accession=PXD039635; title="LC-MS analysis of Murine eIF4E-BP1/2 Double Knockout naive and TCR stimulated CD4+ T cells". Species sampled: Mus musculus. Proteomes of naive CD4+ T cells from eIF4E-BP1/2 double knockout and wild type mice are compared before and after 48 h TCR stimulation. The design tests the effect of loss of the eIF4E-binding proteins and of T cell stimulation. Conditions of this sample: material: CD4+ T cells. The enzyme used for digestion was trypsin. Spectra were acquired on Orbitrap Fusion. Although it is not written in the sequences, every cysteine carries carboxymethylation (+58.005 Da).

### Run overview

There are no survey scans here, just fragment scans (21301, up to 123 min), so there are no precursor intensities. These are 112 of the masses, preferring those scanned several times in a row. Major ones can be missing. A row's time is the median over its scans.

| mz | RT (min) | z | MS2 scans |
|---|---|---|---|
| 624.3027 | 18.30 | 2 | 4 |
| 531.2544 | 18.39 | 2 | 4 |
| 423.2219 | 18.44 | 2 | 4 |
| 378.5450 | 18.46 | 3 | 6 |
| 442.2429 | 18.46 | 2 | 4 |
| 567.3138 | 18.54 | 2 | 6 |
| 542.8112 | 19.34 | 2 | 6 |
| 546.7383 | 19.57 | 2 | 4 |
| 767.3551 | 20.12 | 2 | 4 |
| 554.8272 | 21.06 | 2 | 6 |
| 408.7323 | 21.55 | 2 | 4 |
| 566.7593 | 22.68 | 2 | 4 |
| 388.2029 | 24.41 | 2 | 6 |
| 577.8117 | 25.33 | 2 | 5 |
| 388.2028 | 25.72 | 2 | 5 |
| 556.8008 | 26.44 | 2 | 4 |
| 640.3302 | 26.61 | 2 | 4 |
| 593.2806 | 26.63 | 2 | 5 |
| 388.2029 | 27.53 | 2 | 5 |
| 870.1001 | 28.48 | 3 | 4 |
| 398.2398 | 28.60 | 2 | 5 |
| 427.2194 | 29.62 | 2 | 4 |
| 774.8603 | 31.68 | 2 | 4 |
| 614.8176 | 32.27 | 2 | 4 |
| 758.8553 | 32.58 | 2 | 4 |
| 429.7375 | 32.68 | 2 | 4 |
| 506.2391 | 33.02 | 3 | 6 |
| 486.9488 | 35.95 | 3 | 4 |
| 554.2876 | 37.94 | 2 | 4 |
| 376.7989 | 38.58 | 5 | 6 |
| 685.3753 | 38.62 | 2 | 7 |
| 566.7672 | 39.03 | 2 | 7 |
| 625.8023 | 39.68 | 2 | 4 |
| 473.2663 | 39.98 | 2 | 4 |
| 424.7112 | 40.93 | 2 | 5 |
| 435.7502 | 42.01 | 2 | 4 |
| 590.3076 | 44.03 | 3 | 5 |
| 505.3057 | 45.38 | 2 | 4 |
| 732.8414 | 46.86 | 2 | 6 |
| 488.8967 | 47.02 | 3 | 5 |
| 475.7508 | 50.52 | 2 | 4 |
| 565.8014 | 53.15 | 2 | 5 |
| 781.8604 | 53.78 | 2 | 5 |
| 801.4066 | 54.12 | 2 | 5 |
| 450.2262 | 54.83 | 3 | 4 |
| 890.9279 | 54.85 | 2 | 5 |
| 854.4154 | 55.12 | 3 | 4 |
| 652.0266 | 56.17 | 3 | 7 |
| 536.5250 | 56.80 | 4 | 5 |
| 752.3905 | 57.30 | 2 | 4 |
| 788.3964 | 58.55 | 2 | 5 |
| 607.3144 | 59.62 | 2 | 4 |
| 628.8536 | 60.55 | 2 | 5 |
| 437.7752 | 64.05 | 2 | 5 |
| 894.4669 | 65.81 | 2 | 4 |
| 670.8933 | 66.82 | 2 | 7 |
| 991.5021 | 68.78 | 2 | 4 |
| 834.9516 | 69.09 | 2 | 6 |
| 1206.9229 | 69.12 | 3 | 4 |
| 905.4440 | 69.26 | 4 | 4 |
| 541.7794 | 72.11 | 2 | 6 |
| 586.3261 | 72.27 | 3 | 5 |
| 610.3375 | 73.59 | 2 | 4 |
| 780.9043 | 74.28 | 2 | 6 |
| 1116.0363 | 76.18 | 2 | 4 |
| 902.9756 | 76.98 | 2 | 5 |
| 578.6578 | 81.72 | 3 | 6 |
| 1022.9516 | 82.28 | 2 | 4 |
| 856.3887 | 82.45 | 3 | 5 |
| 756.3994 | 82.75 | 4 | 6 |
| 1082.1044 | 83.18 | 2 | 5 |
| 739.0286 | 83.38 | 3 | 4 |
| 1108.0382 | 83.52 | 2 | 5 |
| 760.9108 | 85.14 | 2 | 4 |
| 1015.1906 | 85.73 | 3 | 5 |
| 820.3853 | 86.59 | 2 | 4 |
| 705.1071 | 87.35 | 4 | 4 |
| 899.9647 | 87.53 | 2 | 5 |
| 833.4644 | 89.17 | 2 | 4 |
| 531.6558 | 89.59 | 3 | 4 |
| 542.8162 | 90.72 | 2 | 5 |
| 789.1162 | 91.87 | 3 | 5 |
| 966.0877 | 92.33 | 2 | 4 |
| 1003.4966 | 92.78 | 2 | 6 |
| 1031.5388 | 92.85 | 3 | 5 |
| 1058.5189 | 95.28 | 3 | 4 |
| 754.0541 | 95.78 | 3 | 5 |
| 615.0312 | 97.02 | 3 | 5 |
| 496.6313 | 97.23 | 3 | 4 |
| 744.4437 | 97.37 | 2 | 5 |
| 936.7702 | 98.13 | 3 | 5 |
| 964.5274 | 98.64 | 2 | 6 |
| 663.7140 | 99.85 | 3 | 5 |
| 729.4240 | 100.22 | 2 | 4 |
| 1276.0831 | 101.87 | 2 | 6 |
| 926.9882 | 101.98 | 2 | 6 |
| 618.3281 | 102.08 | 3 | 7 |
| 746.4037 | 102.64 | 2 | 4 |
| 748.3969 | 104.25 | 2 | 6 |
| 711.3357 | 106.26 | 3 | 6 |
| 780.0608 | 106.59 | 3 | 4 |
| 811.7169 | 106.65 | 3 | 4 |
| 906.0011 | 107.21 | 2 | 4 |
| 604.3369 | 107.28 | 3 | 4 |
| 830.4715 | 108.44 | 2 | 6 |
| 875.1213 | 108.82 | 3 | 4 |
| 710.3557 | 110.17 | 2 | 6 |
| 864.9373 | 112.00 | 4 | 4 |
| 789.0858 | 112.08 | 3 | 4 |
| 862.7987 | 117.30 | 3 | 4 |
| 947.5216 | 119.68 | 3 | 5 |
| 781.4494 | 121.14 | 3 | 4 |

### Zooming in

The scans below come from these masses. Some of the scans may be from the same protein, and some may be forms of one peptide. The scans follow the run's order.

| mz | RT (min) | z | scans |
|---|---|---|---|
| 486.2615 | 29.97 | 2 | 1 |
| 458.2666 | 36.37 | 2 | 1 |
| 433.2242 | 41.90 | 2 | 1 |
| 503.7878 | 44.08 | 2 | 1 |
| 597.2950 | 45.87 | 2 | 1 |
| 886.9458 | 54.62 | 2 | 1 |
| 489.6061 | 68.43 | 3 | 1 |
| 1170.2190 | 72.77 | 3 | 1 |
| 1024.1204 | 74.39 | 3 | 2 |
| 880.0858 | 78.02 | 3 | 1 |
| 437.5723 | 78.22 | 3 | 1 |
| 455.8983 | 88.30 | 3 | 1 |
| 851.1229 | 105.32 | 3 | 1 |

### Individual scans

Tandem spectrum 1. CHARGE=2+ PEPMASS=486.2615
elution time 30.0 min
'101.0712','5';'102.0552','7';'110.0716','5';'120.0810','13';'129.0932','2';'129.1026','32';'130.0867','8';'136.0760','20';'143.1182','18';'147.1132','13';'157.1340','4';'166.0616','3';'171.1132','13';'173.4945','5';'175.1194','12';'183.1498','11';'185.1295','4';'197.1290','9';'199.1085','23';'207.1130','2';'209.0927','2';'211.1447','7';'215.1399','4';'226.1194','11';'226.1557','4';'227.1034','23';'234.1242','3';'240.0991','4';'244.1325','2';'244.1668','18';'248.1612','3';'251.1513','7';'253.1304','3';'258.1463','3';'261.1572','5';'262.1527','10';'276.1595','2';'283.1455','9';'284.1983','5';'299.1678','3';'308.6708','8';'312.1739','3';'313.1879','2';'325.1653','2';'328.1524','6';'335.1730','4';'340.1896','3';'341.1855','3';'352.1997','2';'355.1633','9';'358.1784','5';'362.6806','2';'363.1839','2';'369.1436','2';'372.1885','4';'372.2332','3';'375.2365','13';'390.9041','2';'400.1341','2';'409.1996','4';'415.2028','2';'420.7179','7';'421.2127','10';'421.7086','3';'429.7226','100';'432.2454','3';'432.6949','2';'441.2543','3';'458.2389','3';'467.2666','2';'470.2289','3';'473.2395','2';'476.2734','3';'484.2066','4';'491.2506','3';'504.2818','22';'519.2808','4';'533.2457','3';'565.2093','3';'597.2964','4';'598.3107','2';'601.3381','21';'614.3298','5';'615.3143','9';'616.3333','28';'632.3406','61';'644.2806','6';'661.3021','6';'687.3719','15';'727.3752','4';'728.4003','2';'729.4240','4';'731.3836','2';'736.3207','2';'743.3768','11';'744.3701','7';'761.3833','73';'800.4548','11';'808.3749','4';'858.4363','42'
Suggested sequence: LPEQELSR, secure, 99%
What each peak is: y1 = 175.1194; y2 = 262.1527; y3 = 375.2365; y4 = 504.2818; y5 = 632.3406; y6 = 761.3833; y7 = 858.4363; y7(2+) = 429.7226; b2 = 211.1447; b3 = 340.1896; b5 = 597.2964; y4-NH3(2+) = 244.1325; y5-H2O = 614.3298; y5-NH3 = 615.3143; y6-H2O = 743.3768; y6-H2O(2+) = 372.1885; y7-H2O(2+) = 420.7179; y7-NH3(2+) = 421.2127; a2 = 183.1498; PE-CO internal = 199.1085; PE-H2O internal = 209.0927; PE internal = 227.1034; PEQ internal = 355.1633; PEQE internal = 484.2066; imm Q = 101.0712; imm E = 102.0552
Apparently also in the isolation window: AVIAPSGVEK/2 at m/z 485.78, with y1 = 147.1132; b2 = 171.1132; y2 = 276.1595; b3 = 284.1983; y4 = 432.2454; y5 = 519.2808; y6 = 616.3333; y7 = 687.3719; y8 = 800.4548

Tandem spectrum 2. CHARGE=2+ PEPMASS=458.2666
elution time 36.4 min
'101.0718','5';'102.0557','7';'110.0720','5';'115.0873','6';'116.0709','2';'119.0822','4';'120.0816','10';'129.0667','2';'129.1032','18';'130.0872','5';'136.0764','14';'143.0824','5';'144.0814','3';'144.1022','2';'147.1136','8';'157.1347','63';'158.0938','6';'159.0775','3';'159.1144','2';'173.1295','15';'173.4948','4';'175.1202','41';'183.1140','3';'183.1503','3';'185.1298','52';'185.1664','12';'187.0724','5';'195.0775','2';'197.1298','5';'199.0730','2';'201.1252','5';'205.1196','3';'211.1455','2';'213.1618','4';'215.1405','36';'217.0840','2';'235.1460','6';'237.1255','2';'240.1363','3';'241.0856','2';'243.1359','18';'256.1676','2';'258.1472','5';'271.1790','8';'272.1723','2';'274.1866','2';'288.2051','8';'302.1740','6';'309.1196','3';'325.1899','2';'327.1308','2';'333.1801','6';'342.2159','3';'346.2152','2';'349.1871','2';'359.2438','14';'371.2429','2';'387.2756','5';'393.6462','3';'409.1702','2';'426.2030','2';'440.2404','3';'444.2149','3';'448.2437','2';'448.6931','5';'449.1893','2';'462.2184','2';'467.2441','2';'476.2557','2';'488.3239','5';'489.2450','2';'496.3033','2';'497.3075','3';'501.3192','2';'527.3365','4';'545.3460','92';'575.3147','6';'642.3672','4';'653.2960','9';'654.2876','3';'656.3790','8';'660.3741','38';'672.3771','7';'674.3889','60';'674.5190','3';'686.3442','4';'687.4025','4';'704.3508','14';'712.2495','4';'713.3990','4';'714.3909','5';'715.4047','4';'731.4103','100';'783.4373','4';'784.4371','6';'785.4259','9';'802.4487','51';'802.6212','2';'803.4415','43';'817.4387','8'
Suggested sequence: LAADGTVLR, secure, 99%
What each peak is: y1 = 175.1202; y2 = 288.2051; y3 = 387.2756; y4 = 488.3239; y5 = 545.3460; y6 = 660.3741; y7 = 731.4103; y8 = 802.4487; b2 = 185.1298; b3 = 256.1676; y1-NH3 = 158.0938; y2-NH3 = 271.1790; y5-H2O = 527.3365; y6-H2O = 642.3672; y7-H2O = 713.3990; y7-NH3 = 714.3909; y8-H2O = 784.4371; y8-NH3 = 785.4259; a2 = 157.1347; AA-CO internal = 115.0873; AA internal = 143.0824; GT internal = 159.0775; TV-CO internal = 173.1295; TV-H2O internal = 183.1140; VL-CO internal = 185.1664; AD internal = 187.0724; TV internal = 201.1252; VL internal = 213.1618; GTV-H2O internal = 240.1363; GTV internal = 258.1472

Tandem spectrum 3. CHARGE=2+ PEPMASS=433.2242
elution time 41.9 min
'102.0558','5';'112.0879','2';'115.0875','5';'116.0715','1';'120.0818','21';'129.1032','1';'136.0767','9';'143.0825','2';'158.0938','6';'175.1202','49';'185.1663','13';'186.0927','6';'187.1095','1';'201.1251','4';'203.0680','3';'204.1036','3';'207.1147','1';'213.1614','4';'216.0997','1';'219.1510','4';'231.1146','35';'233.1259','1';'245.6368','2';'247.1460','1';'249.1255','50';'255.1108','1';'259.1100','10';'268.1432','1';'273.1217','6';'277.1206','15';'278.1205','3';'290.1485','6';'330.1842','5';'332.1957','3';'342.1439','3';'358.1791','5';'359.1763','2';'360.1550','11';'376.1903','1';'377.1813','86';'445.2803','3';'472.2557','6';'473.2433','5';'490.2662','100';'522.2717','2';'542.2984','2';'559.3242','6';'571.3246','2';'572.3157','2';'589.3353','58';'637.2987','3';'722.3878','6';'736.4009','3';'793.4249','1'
Suggested sequence: EFVISDR, secure, 99%
What each peak is: y1 = 175.1202; y2 = 290.1485; y3 = 377.1813; y4 = 490.2662; y4(2+) = 245.6368; y5 = 589.3353; y6 = 736.4009; b2 = 277.1206; b3 = 376.1903; y1-NH3 = 158.0938; y2-NH3 = 273.1217; y3-NH3 = 360.1550; y4-H2O = 472.2557; y4-NH3 = 473.2433; y5-H2O = 571.3246; b2-H2O = 259.1100; b3-H2O = 358.1791; a1 = 102.0558; a2 = 249.1255; VI-CO internal = 185.1663; IS internal = 201.1251; SD internal = 203.0680; VI internal = 213.1614; FV-CO internal = 219.1510; FV internal = 247.1460; imm R-NH3 = 112.0879; imm F = 120.0818

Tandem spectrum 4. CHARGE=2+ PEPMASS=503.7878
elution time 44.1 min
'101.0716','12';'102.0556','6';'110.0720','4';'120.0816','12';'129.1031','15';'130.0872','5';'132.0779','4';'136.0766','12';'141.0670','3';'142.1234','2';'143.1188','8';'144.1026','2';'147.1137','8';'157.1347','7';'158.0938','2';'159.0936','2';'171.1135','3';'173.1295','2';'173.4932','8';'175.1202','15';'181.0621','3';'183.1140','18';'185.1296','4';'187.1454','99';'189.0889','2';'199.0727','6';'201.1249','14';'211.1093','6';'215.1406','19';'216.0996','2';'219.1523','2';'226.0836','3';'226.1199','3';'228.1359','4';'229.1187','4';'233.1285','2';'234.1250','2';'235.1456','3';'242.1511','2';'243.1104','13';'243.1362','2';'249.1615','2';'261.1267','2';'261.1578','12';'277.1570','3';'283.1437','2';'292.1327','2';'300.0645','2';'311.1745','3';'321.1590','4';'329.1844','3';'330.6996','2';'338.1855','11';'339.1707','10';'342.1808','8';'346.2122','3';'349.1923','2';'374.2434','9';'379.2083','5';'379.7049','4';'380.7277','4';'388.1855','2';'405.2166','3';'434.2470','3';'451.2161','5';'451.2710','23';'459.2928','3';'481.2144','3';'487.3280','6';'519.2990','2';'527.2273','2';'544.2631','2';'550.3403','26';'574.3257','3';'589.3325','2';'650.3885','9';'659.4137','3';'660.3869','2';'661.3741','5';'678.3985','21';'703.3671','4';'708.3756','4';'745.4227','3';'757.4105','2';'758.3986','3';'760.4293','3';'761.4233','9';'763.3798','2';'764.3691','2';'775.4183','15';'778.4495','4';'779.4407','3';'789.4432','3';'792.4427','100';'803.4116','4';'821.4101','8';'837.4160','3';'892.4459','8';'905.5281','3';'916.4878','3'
Suggested sequence: TLNQVLYR, secure, 99%
What each peak is: y1 = 175.1202; y2 = 338.1855; y3 = 451.2710; y4 = 550.3403; y5 = 678.3985; y6 = 792.4427; y7 = 905.5281; b2 = 215.1406; b3 = 329.1844; y1-NH3 = 158.0938; y2-NH3 = 321.1590; y3-NH3 = 434.2470; y5-NH3 = 661.3741; y6-NH3 = 775.4183; b3-H2O = 311.1745; a2 = 187.1454; LN internal = 228.1359; NQ internal = 243.1104; LY-CO internal = 249.1615; LY internal = 277.1570; NQV internal = 342.1808; imm Q = 101.0716; imm Y = 136.0766

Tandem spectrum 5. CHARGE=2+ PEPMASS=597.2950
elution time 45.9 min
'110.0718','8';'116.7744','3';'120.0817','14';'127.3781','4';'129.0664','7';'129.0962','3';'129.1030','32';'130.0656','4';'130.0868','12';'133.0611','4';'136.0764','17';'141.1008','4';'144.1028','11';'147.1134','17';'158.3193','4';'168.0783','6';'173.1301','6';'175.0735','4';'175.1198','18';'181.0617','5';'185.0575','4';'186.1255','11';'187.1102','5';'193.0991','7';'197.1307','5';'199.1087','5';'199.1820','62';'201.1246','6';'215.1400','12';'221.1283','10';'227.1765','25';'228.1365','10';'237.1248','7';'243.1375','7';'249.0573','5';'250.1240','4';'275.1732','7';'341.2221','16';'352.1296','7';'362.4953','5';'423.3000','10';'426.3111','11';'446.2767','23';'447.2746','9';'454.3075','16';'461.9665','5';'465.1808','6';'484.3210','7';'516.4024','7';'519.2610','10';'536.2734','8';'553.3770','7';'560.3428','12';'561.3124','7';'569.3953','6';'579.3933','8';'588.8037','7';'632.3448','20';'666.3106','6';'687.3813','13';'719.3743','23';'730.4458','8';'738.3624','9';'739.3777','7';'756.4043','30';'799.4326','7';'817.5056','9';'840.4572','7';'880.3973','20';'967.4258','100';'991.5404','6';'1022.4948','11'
Suggested sequence: LLSCSADGTLR, probable, 85%; LLSCSADGTIR, outside chance, 10%
The I/L forms fit the peaks equally well.
What each peak is for the leading candidate: y1 = 175.1198; y4 = 446.2767; y5 = 561.3124; y6 = 632.3448; y7 = 719.3743; y8 = 880.3973; y9 = 967.4258; b2 = 227.1765; a2 = 199.1820

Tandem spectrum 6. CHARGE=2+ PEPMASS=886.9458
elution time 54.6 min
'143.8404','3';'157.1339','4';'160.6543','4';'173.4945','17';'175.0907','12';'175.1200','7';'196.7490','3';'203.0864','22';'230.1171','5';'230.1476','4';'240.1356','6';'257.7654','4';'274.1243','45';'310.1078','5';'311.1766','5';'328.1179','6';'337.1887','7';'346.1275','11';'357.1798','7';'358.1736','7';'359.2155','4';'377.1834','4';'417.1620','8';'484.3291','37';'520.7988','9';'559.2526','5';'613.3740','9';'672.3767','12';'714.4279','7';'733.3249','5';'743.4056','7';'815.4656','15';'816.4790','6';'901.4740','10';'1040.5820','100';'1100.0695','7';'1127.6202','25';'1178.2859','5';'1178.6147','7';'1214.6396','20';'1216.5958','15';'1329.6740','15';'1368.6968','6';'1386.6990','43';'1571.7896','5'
Suggested sequence: AMALGDSSPQTTEPVLR, secure, 99%
What each peak is: y1 = 175.1200; y4 = 484.3291; y5 = 613.3740; y6 = 714.4279; y7 = 815.4656; y9 = 1040.5820; y9(2+) = 520.7988; y10 = 1127.6202; y11 = 1214.6396; y12 = 1329.6740; y13 = 1386.6990; b2 = 203.0864; b3 = 274.1243; b6 = 559.2526; b8 = 733.3249; y13-H2O = 1368.6968; a2 = 175.0907; QT internal = 230.1171; ALGD internal = 357.1798

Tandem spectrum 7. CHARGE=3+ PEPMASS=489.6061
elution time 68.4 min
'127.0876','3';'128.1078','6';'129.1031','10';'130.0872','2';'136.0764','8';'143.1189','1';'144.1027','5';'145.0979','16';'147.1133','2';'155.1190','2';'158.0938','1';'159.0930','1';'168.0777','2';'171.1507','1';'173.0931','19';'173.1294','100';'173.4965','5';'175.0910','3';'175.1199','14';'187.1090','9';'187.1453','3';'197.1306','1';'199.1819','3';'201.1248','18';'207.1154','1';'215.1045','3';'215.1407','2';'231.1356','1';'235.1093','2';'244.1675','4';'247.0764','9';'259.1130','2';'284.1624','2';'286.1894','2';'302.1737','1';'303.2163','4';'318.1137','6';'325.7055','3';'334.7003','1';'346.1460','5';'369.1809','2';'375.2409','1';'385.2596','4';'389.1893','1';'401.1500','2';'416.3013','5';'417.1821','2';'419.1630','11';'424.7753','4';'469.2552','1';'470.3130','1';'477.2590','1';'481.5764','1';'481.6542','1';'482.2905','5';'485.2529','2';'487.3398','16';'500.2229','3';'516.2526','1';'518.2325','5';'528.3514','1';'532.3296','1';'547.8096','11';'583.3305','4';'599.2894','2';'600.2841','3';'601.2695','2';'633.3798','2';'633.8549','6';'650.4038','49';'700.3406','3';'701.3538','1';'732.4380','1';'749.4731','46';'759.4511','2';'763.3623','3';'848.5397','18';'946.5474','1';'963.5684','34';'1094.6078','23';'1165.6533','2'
Suggested sequence: TVTAMDVVYALKR, secure, 99%
What each peak is: y1 = 175.1199; y2 = 303.2163; y3 = 416.3013; y4 = 487.3398; y5 = 650.4038; y5(2+) = 325.7055; y6 = 749.4731; y6(2+) = 375.2409; y7 = 848.5397; y7(2+) = 424.7753; y8 = 963.5684; y8(2+) = 482.2905; y9 = 1094.6078; y9(2+) = 547.8096; y10 = 1165.6533; y10(2+) = 583.3305; y11(2+) = 633.8549; b2 = 201.1248; b3 = 302.1737; y1-NH3 = 158.0938; y2-NH3 = 286.1894; y4-NH3 = 470.3130; y5-NH3 = 633.3798; y6-NH3 = 732.4380; y8-NH3 = 946.5474; b3-H2O = 284.1624; b6-H2O = 601.2695; b7-H2O = 700.3406; a2 = 173.1294; TA-CO internal = 145.0979; TA internal = 173.0931; DV-CO internal = 187.1090; YA-CO internal = 207.1154; DV internal = 215.1045; YA internal = 235.1093; MD internal = 247.0764; AMD internal = 318.1137; MDV internal = 346.1460; AMDV internal = 417.1821; TAMD internal = 419.1630; imm Y = 136.0764

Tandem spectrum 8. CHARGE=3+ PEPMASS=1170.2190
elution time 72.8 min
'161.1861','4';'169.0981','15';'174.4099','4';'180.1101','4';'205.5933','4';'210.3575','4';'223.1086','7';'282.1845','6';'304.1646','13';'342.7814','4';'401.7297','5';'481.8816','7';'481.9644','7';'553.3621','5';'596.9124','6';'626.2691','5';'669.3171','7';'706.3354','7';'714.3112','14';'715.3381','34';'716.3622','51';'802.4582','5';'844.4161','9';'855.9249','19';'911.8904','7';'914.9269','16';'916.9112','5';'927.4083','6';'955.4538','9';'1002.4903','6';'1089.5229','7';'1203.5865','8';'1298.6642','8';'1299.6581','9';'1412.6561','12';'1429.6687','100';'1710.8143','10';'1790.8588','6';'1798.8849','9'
Suggested sequence: VSSPEPATWSIGGAASGDGAPAIPENSSAQPSLDER, uncertain, 60%
What each peak is: y2 = 304.1646; y6 = 716.3622; y7 = 844.4161; y9 = 1002.4903; y10 = 1089.5229; y11 = 1203.5865; y13 = 1429.6687; y13(2+) = 715.3381; y16 = 1710.8143; y16(2+) = 855.9249; b9 = 955.4538; y13-NH3 = 1412.6561; y13-H2O(2+) = 706.3354; b2-H2O = 169.0981; PAI internal = 282.1845

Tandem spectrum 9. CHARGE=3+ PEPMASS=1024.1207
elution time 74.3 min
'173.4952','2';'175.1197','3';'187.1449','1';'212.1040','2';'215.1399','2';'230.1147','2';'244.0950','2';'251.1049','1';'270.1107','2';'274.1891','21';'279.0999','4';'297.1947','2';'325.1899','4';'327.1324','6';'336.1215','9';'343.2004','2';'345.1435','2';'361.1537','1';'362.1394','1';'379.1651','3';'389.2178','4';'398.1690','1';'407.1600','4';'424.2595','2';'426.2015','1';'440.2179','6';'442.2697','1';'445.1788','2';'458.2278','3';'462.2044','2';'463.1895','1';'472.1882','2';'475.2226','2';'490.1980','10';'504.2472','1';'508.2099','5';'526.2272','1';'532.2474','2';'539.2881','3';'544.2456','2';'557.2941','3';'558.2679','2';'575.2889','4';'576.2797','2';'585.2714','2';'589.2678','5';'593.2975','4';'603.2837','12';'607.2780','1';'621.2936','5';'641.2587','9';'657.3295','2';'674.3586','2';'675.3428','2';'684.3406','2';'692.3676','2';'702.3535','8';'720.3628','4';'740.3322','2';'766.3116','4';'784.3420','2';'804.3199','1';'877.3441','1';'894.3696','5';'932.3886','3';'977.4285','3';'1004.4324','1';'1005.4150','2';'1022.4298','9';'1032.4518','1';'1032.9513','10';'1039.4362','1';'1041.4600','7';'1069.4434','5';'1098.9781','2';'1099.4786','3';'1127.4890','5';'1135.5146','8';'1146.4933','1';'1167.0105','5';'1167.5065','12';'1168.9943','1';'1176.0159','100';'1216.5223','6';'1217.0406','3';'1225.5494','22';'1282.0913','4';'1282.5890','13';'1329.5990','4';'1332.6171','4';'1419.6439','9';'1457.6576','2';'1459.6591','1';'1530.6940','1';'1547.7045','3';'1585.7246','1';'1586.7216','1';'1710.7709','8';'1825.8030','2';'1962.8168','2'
Suggested sequence: YDGATIVPGDQGADYQHFIQQCTDDVR, secure, 99%
What each peak is: y1 = 175.1197; y2 = 274.1891; y3 = 389.2178; y4 = 504.2472; y6 = 766.3116; y7 = 894.3696; y8 = 1022.4298; y9 = 1135.5146; y10 = 1282.5890; y11 = 1419.6439; y12 = 1547.7045; y13 = 1710.7709; y14 = 1825.8030; y16(2+) = 977.4285; y17(2+) = 1041.4600; y18(2+) = 1098.9781; y19(2+) = 1127.4890; y20(2+) = 1176.0159; y21(2+) = 1225.5494; y22(2+) = 1282.0913; y23(2+) = 1332.6171; b2 = 279.0999; b3 = 336.1215; b4 = 407.1600; b5 = 508.2099; b6 = 621.2936; b7 = 720.3628; y7-NH3 = 877.3441; y17-H2O(2+) = 1032.4518; y17-NH3(2+) = 1032.9513; y20-H2O(2+) = 1167.0105; y20-NH3(2+) = 1167.5065; y21-NH3(2+) = 1217.0406; b5-H2O = 490.1980; b6-H2O = 603.2837; b7-H2O = 702.3535; a2 = 251.1049; a4 = 379.1651; a6 = 593.2975; a7 = 692.3676; TI-CO internal = 187.1449; GAT-H2O internal = 212.1040; TI internal = 215.1399; GAT internal = 230.1147; DQ internal = 244.0950; PGD internal = 270.1107; GATI internal = 343.2004; DGAT internal = 345.1435; PGDQ internal = 398.1690; PGDQGA internal = 526.2272; y18(2+) M+1 = 1099.4786

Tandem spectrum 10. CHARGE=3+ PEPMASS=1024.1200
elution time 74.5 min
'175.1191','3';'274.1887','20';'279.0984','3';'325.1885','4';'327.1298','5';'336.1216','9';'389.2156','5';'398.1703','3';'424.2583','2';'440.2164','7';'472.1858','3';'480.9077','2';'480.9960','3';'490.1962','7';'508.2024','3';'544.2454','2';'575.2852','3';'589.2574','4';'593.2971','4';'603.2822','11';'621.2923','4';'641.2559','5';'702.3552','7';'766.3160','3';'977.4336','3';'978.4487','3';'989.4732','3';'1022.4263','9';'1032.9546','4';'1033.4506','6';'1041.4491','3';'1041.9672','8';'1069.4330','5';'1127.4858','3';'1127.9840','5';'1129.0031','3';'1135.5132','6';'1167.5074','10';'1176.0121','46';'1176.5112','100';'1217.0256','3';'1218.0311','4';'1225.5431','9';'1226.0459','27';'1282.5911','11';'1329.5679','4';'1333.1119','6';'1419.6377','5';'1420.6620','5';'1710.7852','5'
Same precursor as scan 9 and at about the same time. The peaks in common include scan 9's y10, y11, y13, y16(2+), y17(2+), y19(2+), y20(2+) and y21(2+).
Suggested sequence: YDGATIVPGDQGADYQHFIQQCTDDVR, secure, 99%
What each peak is: y1 = 175.1191; y2 = 274.1887; y3 = 389.2156; y6 = 766.3160; y8 = 1022.4263; y9 = 1135.5132; y10 = 1282.5911; y11 = 1419.6377; y13 = 1710.7852; y16(2+) = 977.4336; y17(2+) = 1041.4491; y19(2+) = 1127.4858; y20(2+) = 1176.0121; y21(2+) = 1225.5431; b2 = 279.0984; b3 = 336.1216; b5 = 508.2024; b6 = 621.2923; b10 = 989.4732; y17-NH3(2+) = 1032.9546; y20-NH3(2+) = 1167.5074; y21-NH3(2+) = 1217.0256; b5-H2O = 490.1962; b6-H2O = 603.2822; b7-H2O = 702.3552; a6 = 593.2971; PGDQ internal = 398.1703; y17-NH3(2+) M+1 = 1033.4506; y19(2+) M+1 = 1127.9840; y20(2+) M+1 = 1176.5112

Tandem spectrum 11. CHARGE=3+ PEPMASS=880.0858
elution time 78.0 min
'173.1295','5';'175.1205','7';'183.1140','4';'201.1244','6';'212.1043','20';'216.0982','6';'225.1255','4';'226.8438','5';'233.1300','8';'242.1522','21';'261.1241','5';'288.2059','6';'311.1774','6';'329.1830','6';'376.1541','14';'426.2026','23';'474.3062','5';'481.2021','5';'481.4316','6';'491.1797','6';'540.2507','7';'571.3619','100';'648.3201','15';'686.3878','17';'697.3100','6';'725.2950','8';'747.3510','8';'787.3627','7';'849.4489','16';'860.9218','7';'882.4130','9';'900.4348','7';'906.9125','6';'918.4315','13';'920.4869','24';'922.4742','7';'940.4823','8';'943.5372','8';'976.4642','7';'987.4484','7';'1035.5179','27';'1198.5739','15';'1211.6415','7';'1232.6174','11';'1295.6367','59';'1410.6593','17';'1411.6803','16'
Suggested sequence: IQSWSTTNPNVDPYDAYDPSVLR, secure, 99%
What each peak is: y1 = 175.1205; y2 = 288.2059; y4 = 474.3062; y5 = 571.3619; y6 = 686.3878; y7 = 849.4489; y8 = 920.4869; y9 = 1035.5179; y10 = 1198.5739; y11 = 1295.6367; y11(2+) = 648.3201; y12 = 1410.6593; y15(2+) = 860.9218; b2 = 242.1522; b3 = 329.1830; b8 = 918.4315; y12-NH3(2+) = 697.3100; b2-NH3 = 225.1255; b3-H2O = 311.1774; b7-NH3 = 787.3627; b8-H2O = 900.4348; NP internal = 212.1043; QS internal = 216.0982; PY-CO internal = 233.1300; PY internal = 261.1241; DPY internal = 376.1541; PNVD internal = 426.2026; DPYD internal = 491.1797

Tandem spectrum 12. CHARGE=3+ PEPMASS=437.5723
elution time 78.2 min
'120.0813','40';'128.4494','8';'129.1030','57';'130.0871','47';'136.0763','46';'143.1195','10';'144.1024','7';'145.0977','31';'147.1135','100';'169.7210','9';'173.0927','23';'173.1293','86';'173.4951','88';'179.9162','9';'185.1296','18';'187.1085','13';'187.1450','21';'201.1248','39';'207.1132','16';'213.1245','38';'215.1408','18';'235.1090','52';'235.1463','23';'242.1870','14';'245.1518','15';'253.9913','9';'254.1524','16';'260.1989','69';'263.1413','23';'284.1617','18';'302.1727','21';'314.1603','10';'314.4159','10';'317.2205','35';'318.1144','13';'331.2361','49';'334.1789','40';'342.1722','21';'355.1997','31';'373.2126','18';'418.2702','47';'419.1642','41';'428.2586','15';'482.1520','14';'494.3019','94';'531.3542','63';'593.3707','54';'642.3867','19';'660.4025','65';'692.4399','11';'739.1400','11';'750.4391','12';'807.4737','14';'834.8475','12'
Relative to scan 7, this peptide measures about 156.10 Da lighter. The peaks in common include that scan's b2 and b3. Shifted by that mass: scan 7's y2 to 147.1135 (y1 here), y3 to 260.1989 (y2 here), y4 to 331.2361 (y3 here), y5 to 494.3019 (y4 here), y6 to 593.3707 (y5 here).
Suggested sequence: TVTAMDVVYALK, secure, 99%
What each peak is: y1 = 147.1135; y2 = 260.1989; y3 = 331.2361; y4 = 494.3019; y5 = 593.3707; y6 = 692.4399; y7 = 807.4737; b2 = 201.1248; b3 = 302.1727; b4 = 373.2126; y1-H2O = 129.1030; y1-NH3 = 130.0871; y2-H2O = 242.1870; b3-H2O = 284.1617; b4-H2O = 355.1997; a2 = 173.1293; TA-CO internal = 145.0977; TA internal = 173.0927; AL internal = 185.1296; YA-CO internal = 207.1132; YA internal = 235.1090; VY-CO internal = 235.1463; VY internal = 263.1413; AMD internal = 318.1144; VYA internal = 334.1789; TAMD internal = 419.1642; imm Y = 136.0763

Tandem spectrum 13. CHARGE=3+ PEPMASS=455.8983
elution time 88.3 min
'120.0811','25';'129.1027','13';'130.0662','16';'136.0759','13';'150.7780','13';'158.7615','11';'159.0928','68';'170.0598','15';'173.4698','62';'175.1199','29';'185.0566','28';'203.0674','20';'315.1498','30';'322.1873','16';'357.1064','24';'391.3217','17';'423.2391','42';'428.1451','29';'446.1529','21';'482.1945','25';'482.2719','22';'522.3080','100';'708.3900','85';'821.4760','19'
Suggested sequence: DDGSAVIWVTFR, secure, 99%
What each peak is: y1 = 175.1199; y2 = 322.1873; y3 = 423.2391; y4 = 522.3080; y5 = 708.3900; y6 = 821.4760; b5 = 446.1529; b4-H2O = 357.1064; b5-H2O = 428.1451; a2 = 203.0674; imm F = 120.0811; imm W = 159.0928

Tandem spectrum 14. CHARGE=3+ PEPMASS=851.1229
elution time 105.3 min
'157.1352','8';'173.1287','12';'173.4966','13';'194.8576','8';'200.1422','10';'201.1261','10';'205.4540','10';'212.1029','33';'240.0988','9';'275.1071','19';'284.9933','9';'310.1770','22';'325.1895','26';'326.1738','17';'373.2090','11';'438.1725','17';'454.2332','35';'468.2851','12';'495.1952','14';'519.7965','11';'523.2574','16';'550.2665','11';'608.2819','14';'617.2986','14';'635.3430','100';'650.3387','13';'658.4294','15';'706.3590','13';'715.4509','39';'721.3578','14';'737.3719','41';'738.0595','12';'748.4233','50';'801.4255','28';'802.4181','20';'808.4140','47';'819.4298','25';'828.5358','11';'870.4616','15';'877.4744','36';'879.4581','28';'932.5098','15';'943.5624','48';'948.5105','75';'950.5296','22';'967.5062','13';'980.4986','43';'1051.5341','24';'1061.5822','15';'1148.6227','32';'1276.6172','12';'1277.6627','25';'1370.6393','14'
Suggested sequence: ISTYSTIAIPNIESIAELPLDYK, probable, 90%
What each peak is: y2 = 310.1770; y5 = 635.3430; y6 = 748.4233; y7 = 877.4744; y8 = 948.5105; y9 = 1061.5822; y10 = 1148.6227; y11 = 1277.6627; y14(2+) = 801.4255; b2 = 201.1261; b9 = 950.5296; b8-H2O = 819.4298; b9-H2O = 932.5098; a2 = 173.1287; IPN internal = 325.1895; PLD internal = 326.1738; STIA internal = 373.2090; PNIE internal = 454.2332
Apparently also in the isolation window: LCYVALDFEQEMATAASSSSLEK/3 at m/z 851.06, with b2 = 275.1071; b3 = 438.1725; y6 = 650.3387; b6 = 721.3578; y7 = 737.3719; y10 = 980.4986; y11 = 1051.5341

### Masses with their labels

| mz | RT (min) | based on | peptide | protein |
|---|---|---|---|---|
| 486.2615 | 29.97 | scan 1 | LPEQELSR | Strn |
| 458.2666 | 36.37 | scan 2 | LAADGTVLR | Nt5dc1 |
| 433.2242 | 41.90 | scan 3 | EFVISDR | Cotl1 |
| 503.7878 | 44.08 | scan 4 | TLNQVLYR | Zbp1 |
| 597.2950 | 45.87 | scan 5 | LLSCSADGTLR | Strn (or a close relative) |
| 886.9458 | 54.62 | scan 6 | AMALGDSSPQTTEPVLR | Zbp1 |
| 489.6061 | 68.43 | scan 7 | TVTAMDVVYALKR | H4c1 |
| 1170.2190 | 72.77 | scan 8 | VSSPEPATWSIGGAASGDGAPAIPENSSAQPSLDER (uncertain) | Zbp1, if the peptide is right |
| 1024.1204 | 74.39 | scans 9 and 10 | YDGATIVPGDQGADYQHFIQQCTDDVR | Cotl1 |
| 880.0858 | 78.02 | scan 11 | IQSWSTTNPNVDPYDAYDPSVLR | Strn |
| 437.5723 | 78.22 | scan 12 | TVTAMDVVYALK | H4c1 |
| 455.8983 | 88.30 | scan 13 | DDGSAVIWVTFR | Cotl1 |
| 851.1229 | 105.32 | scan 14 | ISTYSTIAIPNIESIAELPLDYK | Nt5dc1 |

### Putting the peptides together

- Scans 1, 5 and 11: 3 peptides of Striatin (Strn, O55106). These scans cover residues 385-392, 540-562 and 584-594 of its 780 residues. 1 of the peptides could also come from a close relative.
- Scans 2 and 14: 2 peptides of 5'-nucleotidase domain-containing protein 1 (Nt5dc1, Q8C5P5). These scans cover residues 78-86 and 409-431 of its 467 residues.
- Scans 3, 9, 10 and 13: 3 peptides of Coactosin-like protein (Cotl1, Q9CQI6). These scans cover residues 19-57 and 111-117 of its 142 residues.
- Scans 4 and 6: 2 peptides of Z-DNA-binding protein 1 (Zbp1, Q9QY24). These scans cover residues 44-51 and 377-393 of its 411 residues. Scan 8 may belong here too.
- Scans 7 and 12: 2 peptides of Histone H4 (H4c1, P62806). These scans cover residues 81-93 of its 103 residues.